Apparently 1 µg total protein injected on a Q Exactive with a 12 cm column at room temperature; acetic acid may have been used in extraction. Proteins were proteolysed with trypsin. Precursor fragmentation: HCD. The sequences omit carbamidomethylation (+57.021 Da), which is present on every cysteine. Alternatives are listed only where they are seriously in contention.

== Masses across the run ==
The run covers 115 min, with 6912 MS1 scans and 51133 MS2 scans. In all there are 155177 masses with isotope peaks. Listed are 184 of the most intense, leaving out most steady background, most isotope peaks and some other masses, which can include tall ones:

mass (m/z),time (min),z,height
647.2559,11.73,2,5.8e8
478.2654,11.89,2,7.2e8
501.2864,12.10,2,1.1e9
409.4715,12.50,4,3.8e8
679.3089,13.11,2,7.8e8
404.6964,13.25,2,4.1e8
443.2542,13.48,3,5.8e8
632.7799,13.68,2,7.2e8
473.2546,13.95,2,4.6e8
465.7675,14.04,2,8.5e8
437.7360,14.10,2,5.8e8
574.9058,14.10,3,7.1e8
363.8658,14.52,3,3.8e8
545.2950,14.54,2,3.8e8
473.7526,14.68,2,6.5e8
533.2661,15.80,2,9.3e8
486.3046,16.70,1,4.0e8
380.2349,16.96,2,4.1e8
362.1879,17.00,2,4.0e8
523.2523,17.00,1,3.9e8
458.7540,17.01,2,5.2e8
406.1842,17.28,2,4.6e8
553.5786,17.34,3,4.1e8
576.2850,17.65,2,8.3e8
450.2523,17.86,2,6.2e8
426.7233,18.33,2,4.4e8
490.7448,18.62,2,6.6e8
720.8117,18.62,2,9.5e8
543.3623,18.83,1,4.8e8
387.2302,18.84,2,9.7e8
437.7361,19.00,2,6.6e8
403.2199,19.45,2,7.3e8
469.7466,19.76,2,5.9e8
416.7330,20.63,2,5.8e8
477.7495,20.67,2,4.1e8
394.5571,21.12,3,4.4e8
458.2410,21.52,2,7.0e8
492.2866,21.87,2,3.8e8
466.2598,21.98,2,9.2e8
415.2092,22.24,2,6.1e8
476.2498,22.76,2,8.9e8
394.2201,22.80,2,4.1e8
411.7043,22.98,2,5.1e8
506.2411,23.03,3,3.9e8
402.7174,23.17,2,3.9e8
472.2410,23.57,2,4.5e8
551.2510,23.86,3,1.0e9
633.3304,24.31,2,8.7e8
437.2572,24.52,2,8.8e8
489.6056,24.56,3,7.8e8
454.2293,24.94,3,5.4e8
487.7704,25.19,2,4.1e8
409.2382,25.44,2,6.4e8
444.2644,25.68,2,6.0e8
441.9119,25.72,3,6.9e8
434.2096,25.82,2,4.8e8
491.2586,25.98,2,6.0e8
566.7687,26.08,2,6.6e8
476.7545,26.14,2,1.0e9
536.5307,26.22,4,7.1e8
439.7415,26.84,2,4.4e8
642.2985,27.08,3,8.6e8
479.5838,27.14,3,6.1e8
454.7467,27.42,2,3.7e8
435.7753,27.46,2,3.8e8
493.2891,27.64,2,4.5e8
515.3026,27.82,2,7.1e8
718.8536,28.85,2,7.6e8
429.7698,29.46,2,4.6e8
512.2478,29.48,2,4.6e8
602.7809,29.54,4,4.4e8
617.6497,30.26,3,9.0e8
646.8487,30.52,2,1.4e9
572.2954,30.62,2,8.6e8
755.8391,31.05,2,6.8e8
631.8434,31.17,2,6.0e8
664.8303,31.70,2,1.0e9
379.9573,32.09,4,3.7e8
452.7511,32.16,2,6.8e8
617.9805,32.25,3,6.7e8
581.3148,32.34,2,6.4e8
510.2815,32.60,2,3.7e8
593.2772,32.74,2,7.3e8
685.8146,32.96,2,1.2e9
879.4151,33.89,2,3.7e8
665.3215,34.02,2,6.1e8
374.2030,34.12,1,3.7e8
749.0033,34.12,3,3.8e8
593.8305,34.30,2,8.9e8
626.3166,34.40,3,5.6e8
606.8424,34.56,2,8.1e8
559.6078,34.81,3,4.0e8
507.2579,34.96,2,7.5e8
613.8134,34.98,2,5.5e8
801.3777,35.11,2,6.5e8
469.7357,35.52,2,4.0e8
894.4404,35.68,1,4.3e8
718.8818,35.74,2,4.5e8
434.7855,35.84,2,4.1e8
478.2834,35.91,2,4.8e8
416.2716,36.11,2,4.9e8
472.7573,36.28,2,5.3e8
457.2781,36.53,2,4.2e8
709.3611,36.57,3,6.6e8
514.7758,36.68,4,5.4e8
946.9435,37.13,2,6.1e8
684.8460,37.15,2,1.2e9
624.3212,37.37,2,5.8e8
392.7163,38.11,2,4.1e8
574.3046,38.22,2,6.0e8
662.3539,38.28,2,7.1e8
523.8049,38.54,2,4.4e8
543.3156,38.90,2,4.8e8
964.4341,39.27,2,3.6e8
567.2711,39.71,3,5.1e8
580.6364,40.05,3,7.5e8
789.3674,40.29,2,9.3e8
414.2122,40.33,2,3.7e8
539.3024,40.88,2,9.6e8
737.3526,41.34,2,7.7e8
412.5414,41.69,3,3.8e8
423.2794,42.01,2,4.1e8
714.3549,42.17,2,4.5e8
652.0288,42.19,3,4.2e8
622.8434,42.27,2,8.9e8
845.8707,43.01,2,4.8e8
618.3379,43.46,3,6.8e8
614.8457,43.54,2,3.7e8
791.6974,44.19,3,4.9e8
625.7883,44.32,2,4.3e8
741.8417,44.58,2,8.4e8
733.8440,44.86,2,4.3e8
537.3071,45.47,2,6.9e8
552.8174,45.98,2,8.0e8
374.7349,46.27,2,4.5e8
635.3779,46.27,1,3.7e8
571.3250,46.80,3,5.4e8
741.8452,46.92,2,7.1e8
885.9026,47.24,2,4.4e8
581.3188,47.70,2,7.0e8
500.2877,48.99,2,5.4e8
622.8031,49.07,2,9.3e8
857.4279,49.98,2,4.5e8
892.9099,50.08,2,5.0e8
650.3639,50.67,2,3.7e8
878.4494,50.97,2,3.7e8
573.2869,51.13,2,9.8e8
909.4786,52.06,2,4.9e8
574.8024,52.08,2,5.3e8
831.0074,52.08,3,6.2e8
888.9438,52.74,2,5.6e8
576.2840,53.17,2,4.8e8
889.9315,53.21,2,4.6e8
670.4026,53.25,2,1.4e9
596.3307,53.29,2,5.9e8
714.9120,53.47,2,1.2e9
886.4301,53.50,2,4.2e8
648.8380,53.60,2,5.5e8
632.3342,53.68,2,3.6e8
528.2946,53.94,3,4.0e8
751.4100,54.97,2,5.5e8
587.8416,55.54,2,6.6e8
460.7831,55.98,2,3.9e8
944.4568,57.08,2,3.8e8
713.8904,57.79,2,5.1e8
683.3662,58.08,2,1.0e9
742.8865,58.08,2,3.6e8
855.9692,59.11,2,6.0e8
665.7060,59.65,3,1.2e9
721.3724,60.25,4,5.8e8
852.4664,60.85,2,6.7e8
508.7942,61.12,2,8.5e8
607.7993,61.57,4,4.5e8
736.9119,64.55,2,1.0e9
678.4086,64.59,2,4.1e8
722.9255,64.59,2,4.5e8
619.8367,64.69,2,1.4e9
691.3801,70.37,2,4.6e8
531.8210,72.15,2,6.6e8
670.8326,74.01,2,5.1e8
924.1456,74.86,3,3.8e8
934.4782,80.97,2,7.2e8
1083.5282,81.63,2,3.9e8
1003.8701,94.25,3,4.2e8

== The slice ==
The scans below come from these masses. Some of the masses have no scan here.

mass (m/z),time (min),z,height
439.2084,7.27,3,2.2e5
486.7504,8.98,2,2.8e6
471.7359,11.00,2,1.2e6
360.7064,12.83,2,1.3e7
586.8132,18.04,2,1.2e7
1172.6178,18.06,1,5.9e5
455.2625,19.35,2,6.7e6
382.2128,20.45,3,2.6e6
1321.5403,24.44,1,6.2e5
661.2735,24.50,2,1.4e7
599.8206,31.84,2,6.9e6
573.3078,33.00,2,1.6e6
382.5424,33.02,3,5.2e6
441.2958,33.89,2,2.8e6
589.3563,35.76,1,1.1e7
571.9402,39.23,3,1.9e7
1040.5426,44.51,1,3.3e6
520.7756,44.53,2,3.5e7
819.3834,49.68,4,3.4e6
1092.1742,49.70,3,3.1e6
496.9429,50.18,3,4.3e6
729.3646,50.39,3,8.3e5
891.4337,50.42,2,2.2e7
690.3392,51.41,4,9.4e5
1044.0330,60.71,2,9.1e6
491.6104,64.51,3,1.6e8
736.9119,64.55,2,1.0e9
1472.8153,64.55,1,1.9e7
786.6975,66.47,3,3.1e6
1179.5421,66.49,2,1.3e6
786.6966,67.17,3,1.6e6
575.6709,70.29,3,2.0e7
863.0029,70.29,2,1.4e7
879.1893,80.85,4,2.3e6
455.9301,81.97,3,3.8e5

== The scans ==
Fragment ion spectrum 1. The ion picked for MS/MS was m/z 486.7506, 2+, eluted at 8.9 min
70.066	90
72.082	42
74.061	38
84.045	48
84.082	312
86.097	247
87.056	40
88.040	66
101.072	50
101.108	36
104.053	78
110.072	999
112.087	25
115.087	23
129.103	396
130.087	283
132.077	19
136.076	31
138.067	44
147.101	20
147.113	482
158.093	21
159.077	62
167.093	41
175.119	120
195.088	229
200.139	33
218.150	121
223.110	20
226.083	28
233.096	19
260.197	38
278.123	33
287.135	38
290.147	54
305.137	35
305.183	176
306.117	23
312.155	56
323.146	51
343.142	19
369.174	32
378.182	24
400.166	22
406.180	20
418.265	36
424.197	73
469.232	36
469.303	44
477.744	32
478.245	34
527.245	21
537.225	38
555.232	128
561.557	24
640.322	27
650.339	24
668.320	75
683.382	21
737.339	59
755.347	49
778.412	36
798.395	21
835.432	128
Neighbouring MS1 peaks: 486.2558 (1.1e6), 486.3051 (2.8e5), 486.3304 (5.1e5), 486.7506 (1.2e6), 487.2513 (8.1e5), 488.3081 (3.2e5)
Sequence: HGQTMISAK
Probability: 99%
Runners-up: none found
Peak assignments: y1 at 147.113 | y2 at 218.150 | y3 at 305.183 | y4 at 418.265 | y7 at 778.412 | y8 at 835.432 | b2 at 195.088 | b3 at 323.146 | b4 at 424.197 | b5 at 555.232 | b5(2+) at 278.123 | b6 at 668.320 | b7 at 755.347 | b7(2+) at 378.182 | y1-H2O at 129.103 | y1-NH3 at 130.087 | y2-H2O at 200.139 | b3-H2O at 305.137 | b3-NH3 at 306.117 | b4-H2O at 406.180 | b5-H2O at 537.225 | b7-H2O at 737.339 | b7-H2O(2+) at 369.174 | a2 at 167.093 | a6 at 640.322 | precursor-H2O(2+) at 477.744 | precursor-NH3(2+) at 478.245 | internal SA at 159.077 | internal TM at 233.096 | internal GQT at 287.135 | immonium T at 74.061 | immonium Q-NH3 at 84.045 | immonium K-NH3 at 84.082 | immonium L/I at 86.097 | immonium Q at 101.072 | immonium K at 101.108 | immonium M at 104.053 | immonium H at 110.072

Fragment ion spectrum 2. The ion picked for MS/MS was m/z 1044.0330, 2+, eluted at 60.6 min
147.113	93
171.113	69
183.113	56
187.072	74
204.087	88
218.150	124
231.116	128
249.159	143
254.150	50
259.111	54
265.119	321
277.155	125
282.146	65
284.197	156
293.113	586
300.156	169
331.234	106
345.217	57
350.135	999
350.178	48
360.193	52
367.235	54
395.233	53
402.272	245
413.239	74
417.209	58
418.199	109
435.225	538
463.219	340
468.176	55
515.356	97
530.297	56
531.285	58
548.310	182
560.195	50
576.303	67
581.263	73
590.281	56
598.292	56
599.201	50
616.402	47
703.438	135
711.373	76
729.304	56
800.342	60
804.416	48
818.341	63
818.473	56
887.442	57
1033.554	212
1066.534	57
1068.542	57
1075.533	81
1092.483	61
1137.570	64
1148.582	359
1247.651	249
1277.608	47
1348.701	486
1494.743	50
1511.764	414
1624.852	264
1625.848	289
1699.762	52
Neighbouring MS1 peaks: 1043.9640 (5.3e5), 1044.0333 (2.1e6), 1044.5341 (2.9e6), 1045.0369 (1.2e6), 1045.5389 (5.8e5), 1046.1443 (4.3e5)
Sequence: YEGILYTVDTNDSTIALAK
Probability: 99%
Runners-up: none found
Peak assignments: y1 at 147.113 | y2 at 218.150 | y3 at 331.234 | y4 at 402.272 | y5 at 515.356 | y6 at 616.402 | y7 at 703.438 | y10 at 1033.554 | y11 at 1148.582 | y12 at 1247.651 | y13 at 1348.701 | y14 at 1511.764 | y15 at 1624.852 | b2 at 293.113 | b3 at 350.135 | b4 at 463.219 | b5 at 576.303 | y14-NH3 at 1494.743 | y15-NH3(2+) at 804.416 | a2 at 265.119 | a4 at 435.225 | a5 at 548.310 | internal GI at 171.113 | internal EG at 187.072 | internal LY-CO at 249.159 | internal LY at 277.155 | internal EGI-H2O at 282.146 | internal GIL at 284.197 | internal EGI at 300.156 | internal EGIL at 413.239 | y15+i at 1625.848

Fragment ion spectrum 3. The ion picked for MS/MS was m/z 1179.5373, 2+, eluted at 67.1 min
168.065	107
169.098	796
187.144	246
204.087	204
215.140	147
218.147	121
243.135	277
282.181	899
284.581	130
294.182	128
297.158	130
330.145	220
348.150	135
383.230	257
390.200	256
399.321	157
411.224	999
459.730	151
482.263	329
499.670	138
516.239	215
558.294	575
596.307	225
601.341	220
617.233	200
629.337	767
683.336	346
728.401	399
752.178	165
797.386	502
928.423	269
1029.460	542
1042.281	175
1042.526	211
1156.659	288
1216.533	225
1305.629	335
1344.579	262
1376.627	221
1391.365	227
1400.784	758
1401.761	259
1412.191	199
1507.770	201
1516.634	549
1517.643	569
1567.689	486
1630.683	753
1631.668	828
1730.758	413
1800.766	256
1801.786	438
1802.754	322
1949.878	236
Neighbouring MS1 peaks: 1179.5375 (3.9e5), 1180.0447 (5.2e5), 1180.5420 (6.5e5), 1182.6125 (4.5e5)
Sequence: PALEFAVNGDEWTMNSNSTFK
Probability: 99%
Runners-up: none found
Peak assignments: y2 at 294.182 | y4 at 482.263 | y5 at 596.307 | y6 at 683.336 | y7 at 797.386 | y8 at 928.423 | y9 at 1029.460 | y11 at 1344.579 | y13 at 1516.634 | y14 at 1630.683 | y16 at 1800.766 | b2 at 169.098 | b3 at 282.181 | b4 at 411.224 | b5 at 558.294 | b6 at 629.337 | b7 at 728.401 | a4 at 383.230 | internal LE-CO at 215.140 | internal LE at 243.135 | y13+i at 1517.643

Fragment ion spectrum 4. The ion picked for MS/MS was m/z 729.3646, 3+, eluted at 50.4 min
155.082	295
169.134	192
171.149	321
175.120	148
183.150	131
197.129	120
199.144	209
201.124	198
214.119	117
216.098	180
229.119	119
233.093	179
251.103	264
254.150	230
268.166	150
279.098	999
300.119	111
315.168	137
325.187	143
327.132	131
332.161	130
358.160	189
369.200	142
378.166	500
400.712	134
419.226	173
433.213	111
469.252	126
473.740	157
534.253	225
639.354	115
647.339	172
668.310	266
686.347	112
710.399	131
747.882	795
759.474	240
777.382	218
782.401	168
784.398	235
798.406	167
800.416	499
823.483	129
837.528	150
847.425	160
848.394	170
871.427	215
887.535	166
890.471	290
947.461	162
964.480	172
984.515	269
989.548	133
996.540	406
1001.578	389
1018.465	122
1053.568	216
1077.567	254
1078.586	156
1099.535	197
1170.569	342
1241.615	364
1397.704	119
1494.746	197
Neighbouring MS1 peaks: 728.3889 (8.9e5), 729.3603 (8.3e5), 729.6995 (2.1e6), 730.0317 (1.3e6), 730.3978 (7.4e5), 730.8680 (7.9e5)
Sequence: YDVVNTPGVAADLSHIDSNAK
Probability: 99%
Runners-up: none found
Peak assignments: y4 at 419.226 | y5 at 534.253 | y6 at 647.339 | y7 at 784.398 | y8 at 871.427 | y9 at 984.515 | y10 at 1099.535 | y11 at 1170.569 | y12 at 1241.615 | y14 at 1397.704 | y15 at 1494.746 | y15(2+) at 747.882 | y16(2+) at 798.406 | b2 at 279.098 | b3 at 378.166 | y2-NH3 at 201.124 | y3-NH3 at 315.168 | a2 at 251.103 | internal PGV at 254.150 | internal PGVA at 325.187

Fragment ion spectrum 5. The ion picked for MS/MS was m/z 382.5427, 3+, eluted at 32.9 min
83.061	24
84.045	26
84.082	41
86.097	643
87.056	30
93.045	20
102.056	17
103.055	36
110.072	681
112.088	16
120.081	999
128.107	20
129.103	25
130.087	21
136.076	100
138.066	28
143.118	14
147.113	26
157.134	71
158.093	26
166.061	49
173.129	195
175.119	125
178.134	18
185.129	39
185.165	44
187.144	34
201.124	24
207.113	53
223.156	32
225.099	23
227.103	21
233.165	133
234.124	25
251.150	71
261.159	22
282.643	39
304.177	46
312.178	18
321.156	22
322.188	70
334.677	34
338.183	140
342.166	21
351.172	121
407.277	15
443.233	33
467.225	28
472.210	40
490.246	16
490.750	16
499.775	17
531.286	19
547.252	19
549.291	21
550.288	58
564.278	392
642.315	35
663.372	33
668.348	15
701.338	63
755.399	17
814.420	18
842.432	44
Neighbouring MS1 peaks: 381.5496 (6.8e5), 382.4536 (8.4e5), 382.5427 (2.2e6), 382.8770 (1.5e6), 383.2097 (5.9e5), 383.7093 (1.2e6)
Sequence: FLALHPEYR
Probability: 99%
Runners-up: none found
Peak assignments: y1 at 175.119 | y2 at 338.183 | y3 at 467.225 | y4 at 564.278 | y4(2+) at 282.643 | y5 at 701.338 | y5(2+) at 351.172 | y6 at 814.420 | y7(2+) at 443.233 | y8(2+) at 499.775 | b2 at 261.159 | y1-NH3 at 158.093 | y2-NH3 at 321.156 | y4-NH3 at 547.252 | y5-H2O(2+) at 342.166 | a2 at 233.165 | internal LA-CO at 157.134 | internal LA at 185.129 | internal LH-CO at 223.156 | internal PE at 227.103 | internal LH at 251.150 | internal ALH at 322.188 | immonium E-H2O at 84.045 | immonium L/I at 86.097 | immonium E at 102.056 | immonium H at 110.072 | immonium R-NH3 at 112.088 | immonium F at 120.081 | immonium Y at 136.076

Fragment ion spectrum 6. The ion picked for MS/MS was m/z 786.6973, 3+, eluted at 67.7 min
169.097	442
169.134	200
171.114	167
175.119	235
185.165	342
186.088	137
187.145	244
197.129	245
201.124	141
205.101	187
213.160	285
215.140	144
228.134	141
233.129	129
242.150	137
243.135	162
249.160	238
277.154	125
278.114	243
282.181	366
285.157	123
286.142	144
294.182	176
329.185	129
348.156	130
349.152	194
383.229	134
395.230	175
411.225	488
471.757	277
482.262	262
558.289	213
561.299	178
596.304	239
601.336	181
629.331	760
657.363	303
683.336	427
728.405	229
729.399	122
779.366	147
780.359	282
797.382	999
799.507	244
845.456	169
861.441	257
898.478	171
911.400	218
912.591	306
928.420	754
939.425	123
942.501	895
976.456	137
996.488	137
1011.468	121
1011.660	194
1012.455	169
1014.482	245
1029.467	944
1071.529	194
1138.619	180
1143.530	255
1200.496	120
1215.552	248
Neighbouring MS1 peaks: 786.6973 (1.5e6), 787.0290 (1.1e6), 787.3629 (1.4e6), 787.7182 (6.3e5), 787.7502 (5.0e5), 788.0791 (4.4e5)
Same neutral mass as scan 3, at another charge. The peaks in common include that scan's b7, y2, y4, y5, y6, y7, y8 and y9.
Sequence: PALEFAVNGDEWTMNSNSTFK
Probability: 99%
Runners-up: none found
Peak assignments: y2 at 294.182 | y3 at 395.230 | y4 at 482.262 | y5 at 596.304 | y6 at 683.336 | y7 at 797.382 | y8 at 928.420 | y9 at 1029.467 | y10 at 1215.552 | b2 at 169.097 | b3 at 282.181 | b4 at 411.225 | b5 at 558.289 | b6 at 629.331 | b7 at 728.405 | b10 at 1014.482 | b11 at 1143.530 | y2-NH3 at 277.154 | y7-H2O at 779.366 | y7-NH3 at 780.359 | y8-NH3 at 911.400 | b10-H2O at 996.488 | a4 at 383.229 | a6 at 601.336 | internal AV at 171.114 | internal LE-CO at 215.140 | internal LE at 243.135 | internal AVN at 285.157 | internal EFA at 348.156

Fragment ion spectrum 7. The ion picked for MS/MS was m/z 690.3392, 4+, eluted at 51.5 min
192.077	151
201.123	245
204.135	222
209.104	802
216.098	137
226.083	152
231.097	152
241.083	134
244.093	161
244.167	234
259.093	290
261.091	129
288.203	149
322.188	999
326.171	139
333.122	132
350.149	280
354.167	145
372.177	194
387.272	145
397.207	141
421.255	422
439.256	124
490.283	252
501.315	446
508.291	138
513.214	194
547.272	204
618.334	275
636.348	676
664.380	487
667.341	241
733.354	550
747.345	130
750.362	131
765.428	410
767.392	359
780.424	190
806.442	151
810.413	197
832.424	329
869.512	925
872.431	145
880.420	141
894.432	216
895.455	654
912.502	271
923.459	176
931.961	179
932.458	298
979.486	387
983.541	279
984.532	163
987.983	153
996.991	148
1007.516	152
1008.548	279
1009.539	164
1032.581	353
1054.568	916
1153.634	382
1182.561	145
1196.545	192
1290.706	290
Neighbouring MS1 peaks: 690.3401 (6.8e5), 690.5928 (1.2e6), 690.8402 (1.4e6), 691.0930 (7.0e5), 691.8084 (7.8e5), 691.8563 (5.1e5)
Sequence: AHIVSQMENESNQHVAAFTYNVLR
Probability: 99%
Runners-up: none found
Peak assignments: y2 at 288.203 | y3 at 387.272 | y4 at 501.315 | y5 at 664.380 | y6 at 765.428 | y7 at 912.502 | y8 at 983.541 | y9 at 1054.568 | y10 at 1153.634 | y11 at 1290.706 | y14(2+) at 810.413 | y16(2+) at 931.961 | b2 at 209.104 | b3 at 322.188 | b4 at 421.255 | b5 at 508.291 | b6 at 636.348 | b7 at 767.392 | y16-NH3(2+) at 923.459 | y17-NH3(2+) at 987.983 | b5-H2O at 490.283 | b6-H2O at 618.334 | b7-NH3 at 750.362 | internal SQ at 216.098 | internal EN-H2O at 226.083 | internal EN at 244.093 | internal ME at 261.091 | y16(2+)+i at 932.458

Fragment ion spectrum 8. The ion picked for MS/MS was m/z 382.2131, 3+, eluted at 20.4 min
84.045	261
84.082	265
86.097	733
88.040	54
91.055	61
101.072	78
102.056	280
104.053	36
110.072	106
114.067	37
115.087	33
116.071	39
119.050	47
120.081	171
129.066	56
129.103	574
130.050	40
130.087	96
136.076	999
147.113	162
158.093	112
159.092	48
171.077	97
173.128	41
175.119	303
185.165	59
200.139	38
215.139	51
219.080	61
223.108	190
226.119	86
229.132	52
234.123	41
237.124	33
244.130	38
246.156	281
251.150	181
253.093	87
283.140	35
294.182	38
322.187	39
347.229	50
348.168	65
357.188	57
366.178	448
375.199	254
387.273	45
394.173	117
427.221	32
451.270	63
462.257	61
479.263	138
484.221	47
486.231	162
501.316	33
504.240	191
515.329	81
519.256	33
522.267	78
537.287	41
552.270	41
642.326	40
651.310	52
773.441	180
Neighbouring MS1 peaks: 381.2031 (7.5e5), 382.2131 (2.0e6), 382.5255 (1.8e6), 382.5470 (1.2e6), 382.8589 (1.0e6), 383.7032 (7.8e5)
Sequence: AGDKPTLDSLK
Probability: 95%
Runners-up: none found
Peak assignments: y1 at 147.113 | y3 at 347.229 | y4 at 462.257 | y7 at 773.441 | y8(2+) at 451.270 | y10(2+) at 537.287 | b2 at 129.066 | y1-H2O at 129.103 | y1-NH3 at 130.087 | b5-H2O(2+) at 226.119 | b6-H2O at 552.270 | a2 at 101.072 | immonium K-NH3 at 84.082 | immonium L/I at 86.097 | immonium D at 88.040

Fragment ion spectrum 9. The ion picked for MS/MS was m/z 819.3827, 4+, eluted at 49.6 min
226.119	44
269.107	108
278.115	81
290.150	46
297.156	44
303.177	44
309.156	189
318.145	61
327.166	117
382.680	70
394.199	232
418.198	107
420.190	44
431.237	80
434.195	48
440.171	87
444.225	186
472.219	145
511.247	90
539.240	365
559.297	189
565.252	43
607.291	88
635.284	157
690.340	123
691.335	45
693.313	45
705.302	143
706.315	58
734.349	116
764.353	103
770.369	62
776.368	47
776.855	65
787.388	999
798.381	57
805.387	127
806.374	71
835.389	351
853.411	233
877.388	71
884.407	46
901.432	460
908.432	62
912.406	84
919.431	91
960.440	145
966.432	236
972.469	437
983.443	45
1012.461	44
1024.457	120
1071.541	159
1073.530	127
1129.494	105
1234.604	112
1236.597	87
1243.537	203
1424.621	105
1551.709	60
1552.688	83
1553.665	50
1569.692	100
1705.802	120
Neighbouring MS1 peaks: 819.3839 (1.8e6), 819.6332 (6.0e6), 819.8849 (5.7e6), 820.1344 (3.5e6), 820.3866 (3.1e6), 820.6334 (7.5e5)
Sequence: MHGNVPGAAMYNPTQPGPGYYVANPMQQQR
Probability: 99%
Runners-up: none found
Peak assignments: y2 at 303.177 | y3 at 431.237 | y4 at 559.297 | y5 at 690.340 | y6 at 787.388 | y6(2+) at 394.199 | y7 at 901.432 | y8 at 972.469 | y9 at 1071.541 | y10 at 1234.604 | y13(2+) at 776.368 | y15 at 1705.802 | y15(2+) at 853.411 | b2 at 269.107 | b4 at 440.171 | b5 at 539.240 | b7 at 693.313 | b8 at 764.353 | b8(2+) at 382.680 | b9 at 835.389 | b9(2+) at 418.198 | b10 at 966.432 | b11 at 1129.494 | b11(2+) at 565.252 | b12 at 1243.537 | b15 at 1569.692 | y6-NH3 at 770.369 | y7-NH3 at 884.407 | b14-NH3 at 1424.621 | a5 at 511.247 | internal QP at 226.119 | internal YN at 278.115 | internal PGAA at 297.156 | internal PGPG at 309.156 | internal PGY at 318.145 | internal PTQ at 327.166 | internal PGPGY at 472.219 | internal PGPGYY at 635.284

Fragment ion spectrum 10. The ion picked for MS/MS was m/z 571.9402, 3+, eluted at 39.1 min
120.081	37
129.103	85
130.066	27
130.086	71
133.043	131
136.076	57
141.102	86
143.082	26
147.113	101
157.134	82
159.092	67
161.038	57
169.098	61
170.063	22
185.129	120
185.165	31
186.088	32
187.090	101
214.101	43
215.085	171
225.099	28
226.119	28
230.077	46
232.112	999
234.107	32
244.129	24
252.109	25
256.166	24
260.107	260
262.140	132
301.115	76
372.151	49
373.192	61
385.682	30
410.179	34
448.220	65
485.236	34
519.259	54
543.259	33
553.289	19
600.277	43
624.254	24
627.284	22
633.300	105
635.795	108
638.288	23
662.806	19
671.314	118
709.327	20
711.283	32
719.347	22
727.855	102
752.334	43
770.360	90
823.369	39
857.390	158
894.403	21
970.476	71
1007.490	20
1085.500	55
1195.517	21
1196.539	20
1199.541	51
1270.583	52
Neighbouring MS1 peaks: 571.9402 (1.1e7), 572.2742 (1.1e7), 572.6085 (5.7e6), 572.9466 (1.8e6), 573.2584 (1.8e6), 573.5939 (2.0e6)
Sequence: CVLAANDLSHNAWDK
Probability: 99%
Runners-up: none found
Peak assignments: y1 at 147.113 | y2 at 262.140 | y3 at 448.220 | y4 at 519.259 | y5 at 633.300 | y6 at 770.360 | y6(2+) at 385.682 | y7 at 857.390 | y8 at 970.476 | y9 at 1085.500 | y9(2+) at 543.259 | y10 at 1199.541 | y10(2+) at 600.277 | y11 at 1270.583 | y11(2+) at 635.795 | y12(2+) at 671.314 | y13(2+) at 727.855 | b2 at 260.107 | b3 at 373.192 | y1-H2O at 129.103 | y1-NH3 at 130.086 | y2-H2O at 244.129 | y11-NH3(2+) at 627.284 | y12-NH3(2+) at 662.806 | y13-NH3(2+) at 719.347 | a1 at 133.043 | a2 at 232.112 | internal AA at 143.082 | internal LA-CO at 157.134 | internal LA at 185.129 | internal AN at 186.088 | internal SH at 225.099 | internal ND at 230.077 | internal HN at 252.109 | internal LAA at 256.166 | internal AND at 301.115 | internal AAND at 372.151 | internal SHNA at 410.179 | immonium W at 159.092

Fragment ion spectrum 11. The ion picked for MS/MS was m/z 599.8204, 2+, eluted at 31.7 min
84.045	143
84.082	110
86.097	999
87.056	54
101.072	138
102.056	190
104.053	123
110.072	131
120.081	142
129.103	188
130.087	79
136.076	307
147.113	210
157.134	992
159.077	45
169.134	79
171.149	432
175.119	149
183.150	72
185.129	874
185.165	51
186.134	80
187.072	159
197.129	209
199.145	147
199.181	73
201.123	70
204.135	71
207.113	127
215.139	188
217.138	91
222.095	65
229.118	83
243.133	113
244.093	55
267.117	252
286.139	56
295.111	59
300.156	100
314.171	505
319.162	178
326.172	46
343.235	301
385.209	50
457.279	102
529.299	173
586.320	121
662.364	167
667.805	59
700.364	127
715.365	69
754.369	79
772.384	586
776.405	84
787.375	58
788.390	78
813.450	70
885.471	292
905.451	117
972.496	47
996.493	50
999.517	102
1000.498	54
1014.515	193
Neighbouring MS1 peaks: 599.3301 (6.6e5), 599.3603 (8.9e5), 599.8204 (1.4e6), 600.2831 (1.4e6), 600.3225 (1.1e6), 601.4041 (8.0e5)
Sequence: ALEIGEENPVK
Probability: 99%
Runners-up: none found
Peak assignments: y1 at 147.113 | y3 at 343.235 | y4 at 457.279 | y5 at 586.320 | y6 at 715.365 | y7 at 772.384 | y8 at 885.471 | y9 at 1014.515 | b2 at 185.129 | b3 at 314.171 | y1-H2O at 129.103 | y1-NH3 at 130.087 | y7-H2O at 754.369 | y9-H2O at 996.493 | a2 at 157.134 | internal GE-CO at 159.077 | internal PV-CO at 169.134 | internal GE at 187.072 | internal PV at 197.129 | internal LE-CO at 215.139 | internal LE at 243.133 | internal EN at 244.093 | internal EIG at 300.156 | immonium E-H2O at 84.045 | immonium K-NH3 at 84.082 | immonium L/I at 86.097 | immonium N at 87.056 | immonium E at 102.056 | b2+i at 186.134

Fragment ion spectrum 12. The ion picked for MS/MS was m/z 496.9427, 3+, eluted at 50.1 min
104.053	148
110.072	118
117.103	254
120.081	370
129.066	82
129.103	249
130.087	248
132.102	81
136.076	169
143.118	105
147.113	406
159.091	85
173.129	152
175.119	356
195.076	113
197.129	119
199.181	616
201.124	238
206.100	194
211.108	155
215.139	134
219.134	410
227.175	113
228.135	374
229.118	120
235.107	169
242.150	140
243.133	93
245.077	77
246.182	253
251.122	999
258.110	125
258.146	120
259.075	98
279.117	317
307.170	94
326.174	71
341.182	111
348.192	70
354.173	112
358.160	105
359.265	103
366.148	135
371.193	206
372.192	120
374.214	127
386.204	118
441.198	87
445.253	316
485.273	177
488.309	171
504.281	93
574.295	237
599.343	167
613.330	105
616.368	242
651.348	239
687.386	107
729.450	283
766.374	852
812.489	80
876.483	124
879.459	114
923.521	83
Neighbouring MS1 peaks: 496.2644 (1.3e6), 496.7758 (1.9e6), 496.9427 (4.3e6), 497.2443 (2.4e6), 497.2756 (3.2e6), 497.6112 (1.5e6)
Sequence: VQSGIQM[+15.9949]LQEIVK
Probability: 99%
Runners-up: none found
Peak assignments: y1 at 147.113 | y2 at 246.182 | y3 at 359.265 | y4 at 488.309 | y5 at 616.368 | y6 at 729.450 | y7 at 876.483 | b2 at 228.135 | b4 at 372.192 | b5 at 485.273 | b6 at 613.330 | y1-H2O at 129.103 | y1-NH3 at 130.087 | y5-NH3 at 599.343 | y7-CH4SO at 812.489 | b2-NH3 at 211.108 | internal SGI at 258.146 | internal LQE at 371.193 | internal QSGI at 386.204 | immonium M at 104.053

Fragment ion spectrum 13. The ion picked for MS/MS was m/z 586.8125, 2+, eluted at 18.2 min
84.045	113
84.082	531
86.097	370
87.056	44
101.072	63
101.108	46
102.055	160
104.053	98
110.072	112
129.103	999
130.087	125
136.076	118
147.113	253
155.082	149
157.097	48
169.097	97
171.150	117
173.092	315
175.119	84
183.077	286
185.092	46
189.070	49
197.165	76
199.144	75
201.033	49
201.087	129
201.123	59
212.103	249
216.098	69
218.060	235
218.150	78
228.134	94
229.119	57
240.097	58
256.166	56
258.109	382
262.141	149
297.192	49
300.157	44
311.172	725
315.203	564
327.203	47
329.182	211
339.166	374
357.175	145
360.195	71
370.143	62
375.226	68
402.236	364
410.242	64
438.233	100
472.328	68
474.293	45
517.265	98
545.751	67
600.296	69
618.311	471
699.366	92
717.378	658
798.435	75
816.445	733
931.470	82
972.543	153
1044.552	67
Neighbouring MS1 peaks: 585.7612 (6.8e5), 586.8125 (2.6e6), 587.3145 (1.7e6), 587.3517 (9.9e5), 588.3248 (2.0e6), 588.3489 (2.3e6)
Sequence: EAGVVVTDSPAK
Probability: 99%
Runners-up: none found
Peak assignments: y1 at 147.113 | y2 at 218.150 | y3 at 315.203 | y4 at 402.236 | y5 at 517.265 | y6 at 618.311 | y7 at 717.378 | y8 at 816.445 | y10 at 972.543 | b2 at 201.087 | b3 at 258.109 | b4 at 357.175 | y1-H2O at 129.103 | y1-NH3 at 130.087 | y2-NH3 at 201.123 | y3-H2O at 297.192 | y6-H2O at 600.296 | y7-H2O at 699.366 | y8-H2O at 798.435 | b2-H2O at 183.077 | b3-H2O at 240.097 | b4-H2O at 339.166 | b5-H2O at 438.233 | a1 at 102.055 | a2 at 173.092 | a4 at 329.182 | internal GV at 157.097 | internal PA at 169.097 | internal VV-CO at 171.150 | internal SP at 185.092 | internal VV at 199.144 | internal AGV at 228.134 | internal GVV at 256.166 | internal AGVV at 327.203 | immonium E-H2O at 84.045 | immonium K-NH3 at 84.082 | immonium K at 101.108

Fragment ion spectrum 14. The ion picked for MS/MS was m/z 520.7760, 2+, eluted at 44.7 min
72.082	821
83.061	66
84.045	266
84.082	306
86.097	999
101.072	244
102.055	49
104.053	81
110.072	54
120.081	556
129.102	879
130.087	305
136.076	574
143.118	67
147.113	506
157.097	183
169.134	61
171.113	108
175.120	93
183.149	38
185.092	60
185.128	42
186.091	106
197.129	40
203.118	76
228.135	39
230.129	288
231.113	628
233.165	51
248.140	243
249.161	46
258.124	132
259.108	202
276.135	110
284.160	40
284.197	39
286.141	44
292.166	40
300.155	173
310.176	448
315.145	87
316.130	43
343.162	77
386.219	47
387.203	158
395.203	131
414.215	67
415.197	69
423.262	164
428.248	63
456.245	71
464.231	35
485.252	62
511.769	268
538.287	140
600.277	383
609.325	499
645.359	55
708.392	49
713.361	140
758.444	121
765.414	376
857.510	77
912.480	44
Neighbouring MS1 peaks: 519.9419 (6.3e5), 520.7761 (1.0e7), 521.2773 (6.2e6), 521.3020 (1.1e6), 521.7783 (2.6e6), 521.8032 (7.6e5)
Sequence: QFGVADLYK
Probability: 99%
Runners-up: none found
Peak assignments: y1 at 147.113 | y2 at 310.176 | y3 at 423.262 | y4 at 538.287 | y5 at 609.325 | y6 at 708.392 | y7 at 765.414 | y8 at 912.480 | b2 at 276.135 | y1-H2O at 129.102 | y1-NH3 at 130.087 | y2-H2O at 292.166 | b2-H2O at 258.124 | b2-NH3 at 259.108 | b3-H2O at 315.145 | b3-NH3 at 316.130 | b4-H2O at 414.215 | b4-NH3 at 415.197 | b5-H2O at 485.252 | b6-H2O at 600.277 | b7-H2O at 713.361 | a1 at 101.072 | a2 at 248.140 | precursor-H2O(2+) at 511.769 | internal VA-CO at 143.118 | internal GV at 157.097 | internal VA at 171.113 | internal GVA at 228.135 | internal VAD at 286.141 | internal ADL at 300.155 | internal GVAD at 343.162 | immonium V at 72.082 | immonium Q-NH3 at 84.045 | immonium K-NH3 at 84.082 | immonium L/I at 86.097 | immonium F at 120.081 | immonium Y at 136.076

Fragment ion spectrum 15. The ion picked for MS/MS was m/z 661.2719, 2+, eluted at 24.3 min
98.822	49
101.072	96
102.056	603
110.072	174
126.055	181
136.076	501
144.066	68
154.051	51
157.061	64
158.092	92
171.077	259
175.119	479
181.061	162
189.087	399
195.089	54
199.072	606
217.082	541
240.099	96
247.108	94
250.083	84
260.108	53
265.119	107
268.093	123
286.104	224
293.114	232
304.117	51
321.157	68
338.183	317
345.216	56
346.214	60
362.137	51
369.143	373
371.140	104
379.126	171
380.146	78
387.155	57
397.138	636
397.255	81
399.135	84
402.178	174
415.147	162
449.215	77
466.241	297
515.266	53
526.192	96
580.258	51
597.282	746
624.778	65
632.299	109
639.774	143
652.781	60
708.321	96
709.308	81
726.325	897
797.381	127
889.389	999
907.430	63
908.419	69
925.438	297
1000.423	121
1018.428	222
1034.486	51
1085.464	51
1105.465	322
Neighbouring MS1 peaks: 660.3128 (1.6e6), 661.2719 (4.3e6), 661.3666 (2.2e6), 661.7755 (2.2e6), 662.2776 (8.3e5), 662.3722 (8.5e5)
Sequence: ESSEYEMQYR
Probability: 99%
Runners-up: none found
Peak assignments: y1 at 175.119 | y2 at 338.183 | y3 at 466.241 | y4 at 597.282 | y5 at 726.325 | y6 at 889.389 | y7 at 1018.428 | y8 at 1105.465 | b2 at 217.082 | b3 at 304.117 | y1-NH3 at 158.092 | y2-NH3 at 321.157 | y3-NH3 at 449.215 | y4-NH3 at 580.258 | y5-H2O at 708.321 | y7-H2O at 1000.423 | b2-H2O at 199.072 | b3-H2O at 286.104 | b4-H2O at 415.147 | a1 at 102.056 | a2 at 189.087 | internal MQ at 260.108 | internal EY-CO at 265.119 | internal EY at 293.114 | internal SEY-H2O at 362.137 | internal SEY at 380.146 | immonium Q at 101.072 | immonium Y at 136.076

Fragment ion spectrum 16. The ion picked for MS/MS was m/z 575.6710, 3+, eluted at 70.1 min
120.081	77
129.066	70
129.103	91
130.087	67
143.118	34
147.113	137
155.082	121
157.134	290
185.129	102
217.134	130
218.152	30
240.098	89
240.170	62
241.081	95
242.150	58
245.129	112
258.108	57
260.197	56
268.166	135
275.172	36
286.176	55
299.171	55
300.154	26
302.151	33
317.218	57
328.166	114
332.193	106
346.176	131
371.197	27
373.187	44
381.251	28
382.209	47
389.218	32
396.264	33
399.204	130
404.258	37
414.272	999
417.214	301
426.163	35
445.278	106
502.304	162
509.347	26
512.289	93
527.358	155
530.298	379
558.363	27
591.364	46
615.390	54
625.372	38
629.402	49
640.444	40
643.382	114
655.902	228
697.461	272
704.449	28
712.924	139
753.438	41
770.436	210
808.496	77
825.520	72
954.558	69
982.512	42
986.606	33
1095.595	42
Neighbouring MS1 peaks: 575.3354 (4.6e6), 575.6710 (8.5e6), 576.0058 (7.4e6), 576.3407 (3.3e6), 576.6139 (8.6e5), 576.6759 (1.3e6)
Sequence: PFTALLQEQGIIPGIK
Probability: 99%
Runners-up: none found
Peak assignments: y1 at 147.113 | y2 at 260.197 | y3 at 317.218 | y4 at 414.272 | y5 at 527.358 | y6 at 640.444 | y7 at 697.461 | y8 at 825.520 | y9 at 954.558 | b2 at 245.129 | b3 at 346.176 | b4 at 417.214 | b5 at 530.298 | b6 at 643.382 | y1-H2O at 129.103 | y1-NH3 at 130.087 | y4-H2O at 396.264 | y8-NH3 at 808.496 | b3-H2O at 328.166 | b4-H2O at 399.204 | b5-H2O at 512.289 | b6-H2O at 625.372 | b7-H2O at 753.438 | a2 at 217.134 | a4 at 389.218 | a5 at 502.304 | a6 at 615.390 | internal PG at 155.082 | internal AL-CO at 157.134 | internal AL at 185.129 | internal QE-H2O at 240.098 | internal LQ at 242.150 | internal QE at 258.108 | internal IPG at 268.166 | internal TAL at 286.176 | internal QGI at 299.171 | internal GIIP at 381.251 | immonium F at 120.081

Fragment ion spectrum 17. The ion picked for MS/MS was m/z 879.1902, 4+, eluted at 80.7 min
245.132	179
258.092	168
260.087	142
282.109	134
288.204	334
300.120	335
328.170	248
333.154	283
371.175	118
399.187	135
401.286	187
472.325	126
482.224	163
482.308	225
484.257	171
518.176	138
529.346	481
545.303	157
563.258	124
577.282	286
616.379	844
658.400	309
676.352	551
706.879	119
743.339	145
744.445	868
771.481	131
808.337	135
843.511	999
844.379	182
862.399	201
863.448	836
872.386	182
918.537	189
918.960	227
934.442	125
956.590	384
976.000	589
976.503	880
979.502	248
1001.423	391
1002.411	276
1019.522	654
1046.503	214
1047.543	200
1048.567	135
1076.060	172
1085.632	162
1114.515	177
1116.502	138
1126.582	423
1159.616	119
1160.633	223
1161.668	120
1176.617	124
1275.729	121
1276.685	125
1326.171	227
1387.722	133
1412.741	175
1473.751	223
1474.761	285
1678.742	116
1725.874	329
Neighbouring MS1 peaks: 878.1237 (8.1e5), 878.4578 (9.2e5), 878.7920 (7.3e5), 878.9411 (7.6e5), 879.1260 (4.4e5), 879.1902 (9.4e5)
Sequence: MTIAGTTDAPSDVTLSPQPTDHDIEFILQEIR at M+2
Probability: 90%
Runners-up: none found
Peak assignments: y2 at 288.204 | y4 at 545.303 | y5 at 658.400 | y6 at 771.481 | y7 at 918.537 | y11 at 1412.741 | y11(2+) at 706.879 | y14 at 1725.874 | y14(2+) at 863.448 | y16(2+) at 976.000 | y17(2+) at 1019.522 | y18(2+) at 1076.060 | y19(2+) at 1126.582 | b9 at 862.399 | y15-NH3(2+) at 918.960 | b3-H2O at 328.170 | b9-H2O at 844.379 | internal PSD-H2O at 282.109 | internal PSD at 300.120 | internal PSDV at 399.187 | y16(2+)+i at 976.503

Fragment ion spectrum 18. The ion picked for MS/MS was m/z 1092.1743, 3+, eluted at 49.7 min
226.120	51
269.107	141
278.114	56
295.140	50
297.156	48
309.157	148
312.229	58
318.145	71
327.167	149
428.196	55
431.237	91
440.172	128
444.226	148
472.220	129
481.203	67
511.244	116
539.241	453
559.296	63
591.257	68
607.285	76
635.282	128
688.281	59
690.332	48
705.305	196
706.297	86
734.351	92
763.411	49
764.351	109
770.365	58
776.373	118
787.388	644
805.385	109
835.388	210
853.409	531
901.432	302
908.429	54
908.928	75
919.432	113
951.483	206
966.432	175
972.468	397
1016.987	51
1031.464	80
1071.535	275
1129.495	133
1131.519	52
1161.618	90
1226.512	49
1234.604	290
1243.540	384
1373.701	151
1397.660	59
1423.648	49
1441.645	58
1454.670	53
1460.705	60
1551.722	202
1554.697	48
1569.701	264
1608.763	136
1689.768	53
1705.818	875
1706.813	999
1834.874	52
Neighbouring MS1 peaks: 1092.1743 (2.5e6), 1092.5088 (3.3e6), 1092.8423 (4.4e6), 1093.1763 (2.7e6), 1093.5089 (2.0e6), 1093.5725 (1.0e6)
The same neutral mass as scan 9, at another charge and at about the same time. Shared peaks include that scan's y6, y7, y8, y9, y10, y13(2+), y15 and y15(2+).
Sequence: MHGNVPGAAMYNPTQPGPGYYVANPMQQQR
Probability: 99%
Runners-up: none found
Peak assignments: y3 at 431.237 | y4 at 559.296 | y5 at 690.332 | y6 at 787.388 | y7 at 901.432 | y8 at 972.468 | y9 at 1071.535 | y10 at 1234.604 | y11 at 1397.660 | y13(2+) at 776.373 | y14 at 1608.763 | y15 at 1705.818 | y15(2+) at 853.409 | b2 at 269.107 | b4 at 440.172 | b5 at 539.241 | b8 at 764.351 | b9 at 835.388 | b10 at 966.432 | b11 at 1129.495 | b12 at 1243.540 | b14 at 1441.645 | b15 at 1569.701 | y6-NH3 at 770.365 | y16-NH3(2+) at 908.928 | b12-NH3 at 1226.512 | a5 at 511.244 | internal QP at 226.120 | internal YN at 278.114 | internal PGAA at 297.156 | internal PGPG at 309.157 | internal PGY at 318.145 | internal PTQ at 327.167 | internal PGAAM at 428.196 | internal PGPGY at 472.220 | internal PGAAMY at 591.257 | internal PGPGYY at 635.282 | y15+i at 1706.813

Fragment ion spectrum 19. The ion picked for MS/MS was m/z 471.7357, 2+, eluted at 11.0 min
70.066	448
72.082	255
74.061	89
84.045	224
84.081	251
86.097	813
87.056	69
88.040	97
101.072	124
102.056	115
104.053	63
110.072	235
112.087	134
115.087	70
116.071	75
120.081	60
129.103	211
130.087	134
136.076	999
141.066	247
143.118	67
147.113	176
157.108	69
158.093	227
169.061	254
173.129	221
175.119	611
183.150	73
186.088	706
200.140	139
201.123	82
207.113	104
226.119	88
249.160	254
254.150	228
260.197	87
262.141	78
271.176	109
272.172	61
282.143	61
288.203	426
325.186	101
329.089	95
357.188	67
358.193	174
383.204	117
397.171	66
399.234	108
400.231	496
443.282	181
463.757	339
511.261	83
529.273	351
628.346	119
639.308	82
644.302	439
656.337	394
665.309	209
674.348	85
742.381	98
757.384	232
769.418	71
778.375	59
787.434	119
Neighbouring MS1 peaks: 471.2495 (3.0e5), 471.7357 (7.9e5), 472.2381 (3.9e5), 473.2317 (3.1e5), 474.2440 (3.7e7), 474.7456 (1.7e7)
Sequence: ANLDEPQR
Probability: 99%
Runners-up: none found
Peak assignments: y1 at 175.119 | y3 at 400.231 | y4 at 529.273 | y5 at 644.302 | y6 at 757.384 | b2 at 186.088 | y1-H2O at 157.108 | y3-NH3 at 383.204 | y4-H2O at 511.261 | b2-NH3 at 169.061 | b3-NH3 at 282.143 | b4-NH3 at 397.171 | a2 at 158.093 | a3 at 271.176 | immonium P at 70.066 | immonium E-H2O at 84.045 | immonium L/I at 86.097 | immonium N at 87.056 | immonium D at 88.040 | immonium Q at 101.072 | immonium E at 102.056 | immonium R-NH3 at 112.087
Another precursor seems to contribute: RIEQELR, charge 2, m/z 472.27; its peaks: y2 at 288.203 | b3 at 399.234 | b5 at 656.337 | y5 at 674.348 | b6 at 769.418 | y6 at 787.434

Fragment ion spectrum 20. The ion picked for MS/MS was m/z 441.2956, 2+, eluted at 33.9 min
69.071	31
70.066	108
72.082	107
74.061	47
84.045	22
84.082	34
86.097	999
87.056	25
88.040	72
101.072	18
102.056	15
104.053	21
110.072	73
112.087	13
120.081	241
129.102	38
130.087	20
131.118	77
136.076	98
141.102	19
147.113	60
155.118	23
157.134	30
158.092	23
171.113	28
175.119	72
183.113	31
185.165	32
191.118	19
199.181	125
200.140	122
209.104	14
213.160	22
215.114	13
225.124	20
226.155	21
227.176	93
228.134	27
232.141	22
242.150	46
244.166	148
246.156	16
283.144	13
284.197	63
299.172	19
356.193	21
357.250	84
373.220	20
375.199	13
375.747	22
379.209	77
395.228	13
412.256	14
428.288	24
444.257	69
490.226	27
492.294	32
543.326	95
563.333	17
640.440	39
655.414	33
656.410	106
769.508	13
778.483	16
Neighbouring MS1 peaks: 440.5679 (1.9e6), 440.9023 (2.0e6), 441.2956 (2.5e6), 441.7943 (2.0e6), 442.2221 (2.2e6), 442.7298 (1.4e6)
Sequence: LLGQLLPK
Probability: 80%
Runners-up: none found
Peak assignments: y1 at 147.113 | y2 at 244.166 | y3 at 357.250 | y6 at 655.414 | b2 at 227.176 | b3 at 284.197 | b4 at 412.256 | y1-H2O at 129.102 | y1-NH3 at 130.087 | y2-H2O at 226.155 | b4-NH3 at 395.228 | a2 at 199.181 | internal LG at 171.113 | internal QL at 242.150 | internal LGQ at 299.172 | immonium P at 70.066 | immonium Q-NH3 at 84.045 | immonium K-NH3 at 84.082 | immonium L/I at 86.097 | immonium Q at 101.072

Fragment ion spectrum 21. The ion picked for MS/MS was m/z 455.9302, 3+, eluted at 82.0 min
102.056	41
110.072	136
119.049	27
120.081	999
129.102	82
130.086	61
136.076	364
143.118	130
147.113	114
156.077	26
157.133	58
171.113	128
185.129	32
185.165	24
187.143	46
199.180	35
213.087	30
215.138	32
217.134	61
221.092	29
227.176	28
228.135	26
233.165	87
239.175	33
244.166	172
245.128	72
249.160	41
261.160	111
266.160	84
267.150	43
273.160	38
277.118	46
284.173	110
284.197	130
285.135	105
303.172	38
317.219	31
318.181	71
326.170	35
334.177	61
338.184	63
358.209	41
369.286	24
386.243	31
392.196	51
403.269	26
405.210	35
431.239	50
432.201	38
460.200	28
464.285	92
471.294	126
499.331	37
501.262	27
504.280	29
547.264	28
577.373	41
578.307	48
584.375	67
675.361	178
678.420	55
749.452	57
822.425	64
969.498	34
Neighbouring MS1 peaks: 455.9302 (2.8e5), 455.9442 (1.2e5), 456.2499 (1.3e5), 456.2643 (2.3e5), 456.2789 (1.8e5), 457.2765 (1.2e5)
Sequence: LGILFFPFFHK
Probability: 99%
Runners-up: none found
Peak assignments: y1 at 147.113 | y2 at 284.173 | y3 at 431.239 | y4 at 578.307 | y5 at 675.361 | y5(2+) at 338.184 | y6 at 822.425 | y7 at 969.498 | b2 at 171.113 | b3 at 284.197 | y1-H2O at 129.102 | y1-NH3 at 130.086 | y2-H2O at 266.160 | y2-NH3 at 267.150 | a2 at 143.118 | internal IL-CO at 199.180 | internal FP-CO at 217.134 | internal IL at 227.176 | internal LF-CO at 233.165 | internal FP at 245.128 | internal LF at 261.160 | internal FH at 285.135 | internal FFP at 392.196 | internal FFH at 432.201 | immonium H at 110.072 | immonium F at 120.081

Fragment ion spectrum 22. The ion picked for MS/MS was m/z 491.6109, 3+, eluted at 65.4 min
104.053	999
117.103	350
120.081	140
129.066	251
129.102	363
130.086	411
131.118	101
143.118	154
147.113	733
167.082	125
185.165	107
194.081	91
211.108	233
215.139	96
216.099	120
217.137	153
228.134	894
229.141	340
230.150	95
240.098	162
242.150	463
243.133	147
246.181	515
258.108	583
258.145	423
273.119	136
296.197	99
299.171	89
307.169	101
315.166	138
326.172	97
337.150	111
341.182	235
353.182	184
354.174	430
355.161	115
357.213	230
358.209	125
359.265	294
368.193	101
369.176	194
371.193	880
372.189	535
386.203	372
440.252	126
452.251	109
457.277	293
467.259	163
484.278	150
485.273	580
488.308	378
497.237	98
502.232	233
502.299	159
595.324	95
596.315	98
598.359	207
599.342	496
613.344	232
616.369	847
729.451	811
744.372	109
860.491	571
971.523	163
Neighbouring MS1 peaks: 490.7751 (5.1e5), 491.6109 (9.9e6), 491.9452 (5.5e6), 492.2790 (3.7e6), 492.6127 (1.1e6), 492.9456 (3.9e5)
Against scan 12, the neutral mass is about 16.00 Da lighter. Shared peaks include scan 12's b4, b5, y1, y2, y3, y4, y5 and y6. Shifted by that mass: scan 12's y7 to 860.491.
Sequence: VQSGIQMLQEIVK
Probability: 99%
Runners-up: none found
Peak assignments: y1 at 147.113 | y2 at 246.181 | y3 at 359.265 | y4 at 488.308 | y5 at 616.369 | y6 at 729.451 | y7 at 860.491 | b2 at 228.134 | b3 at 315.166 | b4 at 372.189 | b5 at 485.273 | b7 at 744.372 | y1-H2O at 129.102 | y1-NH3 at 130.086 | y5-H2O at 598.359 | y5-NH3 at 599.342 | y8-NH3 at 971.523 | b2-NH3 at 211.108 | b4-H2O at 354.174 | b4-NH3 at 355.161 | b5-H2O at 467.259 | b6-H2O at 595.324 | a5 at 457.277 | internal EI-CO at 215.139 | internal QS at 216.099 | internal QE-H2O at 240.098 | internal IQ at 242.150 | internal EI at 243.133 | internal QE at 258.108 | internal SGI at 258.145 | internal QSG at 273.119 | internal GIQ at 299.171 | internal LQE-H2O at 353.182 | internal LQE at 371.193 | internal QSGI at 386.203 | internal LQEI at 484.278 | internal MLQE at 502.232 | immonium M at 104.053

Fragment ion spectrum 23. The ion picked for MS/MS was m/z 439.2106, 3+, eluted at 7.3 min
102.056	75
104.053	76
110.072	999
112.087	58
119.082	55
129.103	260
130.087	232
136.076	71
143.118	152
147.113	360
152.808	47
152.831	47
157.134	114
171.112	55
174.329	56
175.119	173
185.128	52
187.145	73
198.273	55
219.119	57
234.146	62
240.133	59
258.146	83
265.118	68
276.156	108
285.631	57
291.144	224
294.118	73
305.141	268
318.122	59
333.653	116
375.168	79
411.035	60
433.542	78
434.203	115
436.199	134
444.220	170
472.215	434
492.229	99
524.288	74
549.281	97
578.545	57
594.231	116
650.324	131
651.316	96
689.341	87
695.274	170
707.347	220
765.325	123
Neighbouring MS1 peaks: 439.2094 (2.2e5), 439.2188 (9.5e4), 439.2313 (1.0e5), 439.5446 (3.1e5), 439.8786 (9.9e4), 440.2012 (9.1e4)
Sequence: RGEEHGTITCR
Probability: 99%
Runners-up: none found
Peak assignments: y1 at 175.119 | y3 at 436.199 | y4 at 549.281 | y5 at 650.324 | y6 at 707.347 | b4 at 472.215 | b5(2+) at 305.141 | b6(2+) at 333.653 | y2-NH3 at 318.122 | y6-H2O at 689.341 | b7-H2O(2+) at 375.168 | a4 at 444.220 | precursor-NH3(3+) at 433.542 | immonium E at 102.056 | immonium H at 110.072 | immonium R-NH3 at 112.087

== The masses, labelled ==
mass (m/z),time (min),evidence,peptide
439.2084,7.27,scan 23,RGEEHGTITCR
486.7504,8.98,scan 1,HGQTMISAK
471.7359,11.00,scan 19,ANLDEPQR
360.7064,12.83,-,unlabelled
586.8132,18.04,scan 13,EAGVVVTDSPAK
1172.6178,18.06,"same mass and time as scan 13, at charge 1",EAGVVVTDSPAK
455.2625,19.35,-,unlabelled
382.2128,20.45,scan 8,AGDKPTLDSLK
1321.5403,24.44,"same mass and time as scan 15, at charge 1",ESSEYEMQYR
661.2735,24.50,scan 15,ESSEYEMQYR
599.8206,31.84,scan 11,ALEIGEENPVK
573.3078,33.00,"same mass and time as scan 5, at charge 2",FLALHPEYR
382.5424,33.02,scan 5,FLALHPEYR
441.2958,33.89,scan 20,LLGQLLPK (uncertain)
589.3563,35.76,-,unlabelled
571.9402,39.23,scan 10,CVLAANDLSHNAWDK
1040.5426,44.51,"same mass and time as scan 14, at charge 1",QFGVADLYK
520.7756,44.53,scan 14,QFGVADLYK
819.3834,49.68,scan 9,MHGNVPGAAMYNPTQPGPGYYVANPMQQQR
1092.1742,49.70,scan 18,MHGNVPGAAMYNPTQPGPGYYVANPMQQQR
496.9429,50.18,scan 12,VQSGIQM[+15.9949]LQEIVK
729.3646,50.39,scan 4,YDVVNTPGVAADLSHIDSNAK
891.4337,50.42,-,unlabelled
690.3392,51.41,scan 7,AHIVSQMENESNQHVAAFTYNVLR
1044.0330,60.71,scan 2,YEGILYTVDTNDSTIALAK
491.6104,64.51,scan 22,VQSGIQMLQEIVK
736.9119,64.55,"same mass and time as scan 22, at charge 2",VQSGIQMLQEIVK
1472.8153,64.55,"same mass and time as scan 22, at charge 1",VQSGIQMLQEIVK
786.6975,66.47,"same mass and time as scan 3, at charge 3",PALEFAVNGDEWTMNSNSTFK
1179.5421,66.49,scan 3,PALEFAVNGDEWTMNSNSTFK
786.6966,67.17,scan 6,PALEFAVNGDEWTMNSNSTFK
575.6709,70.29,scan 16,PFTALLQEQGIIPGIK
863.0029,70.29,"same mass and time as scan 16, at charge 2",PFTALLQEQGIIPGIK
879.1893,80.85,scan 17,MTIAGTTDAPSDVTLSPQPTDHDIEFILQEIR at M+2
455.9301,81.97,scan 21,LGILFFPFFHK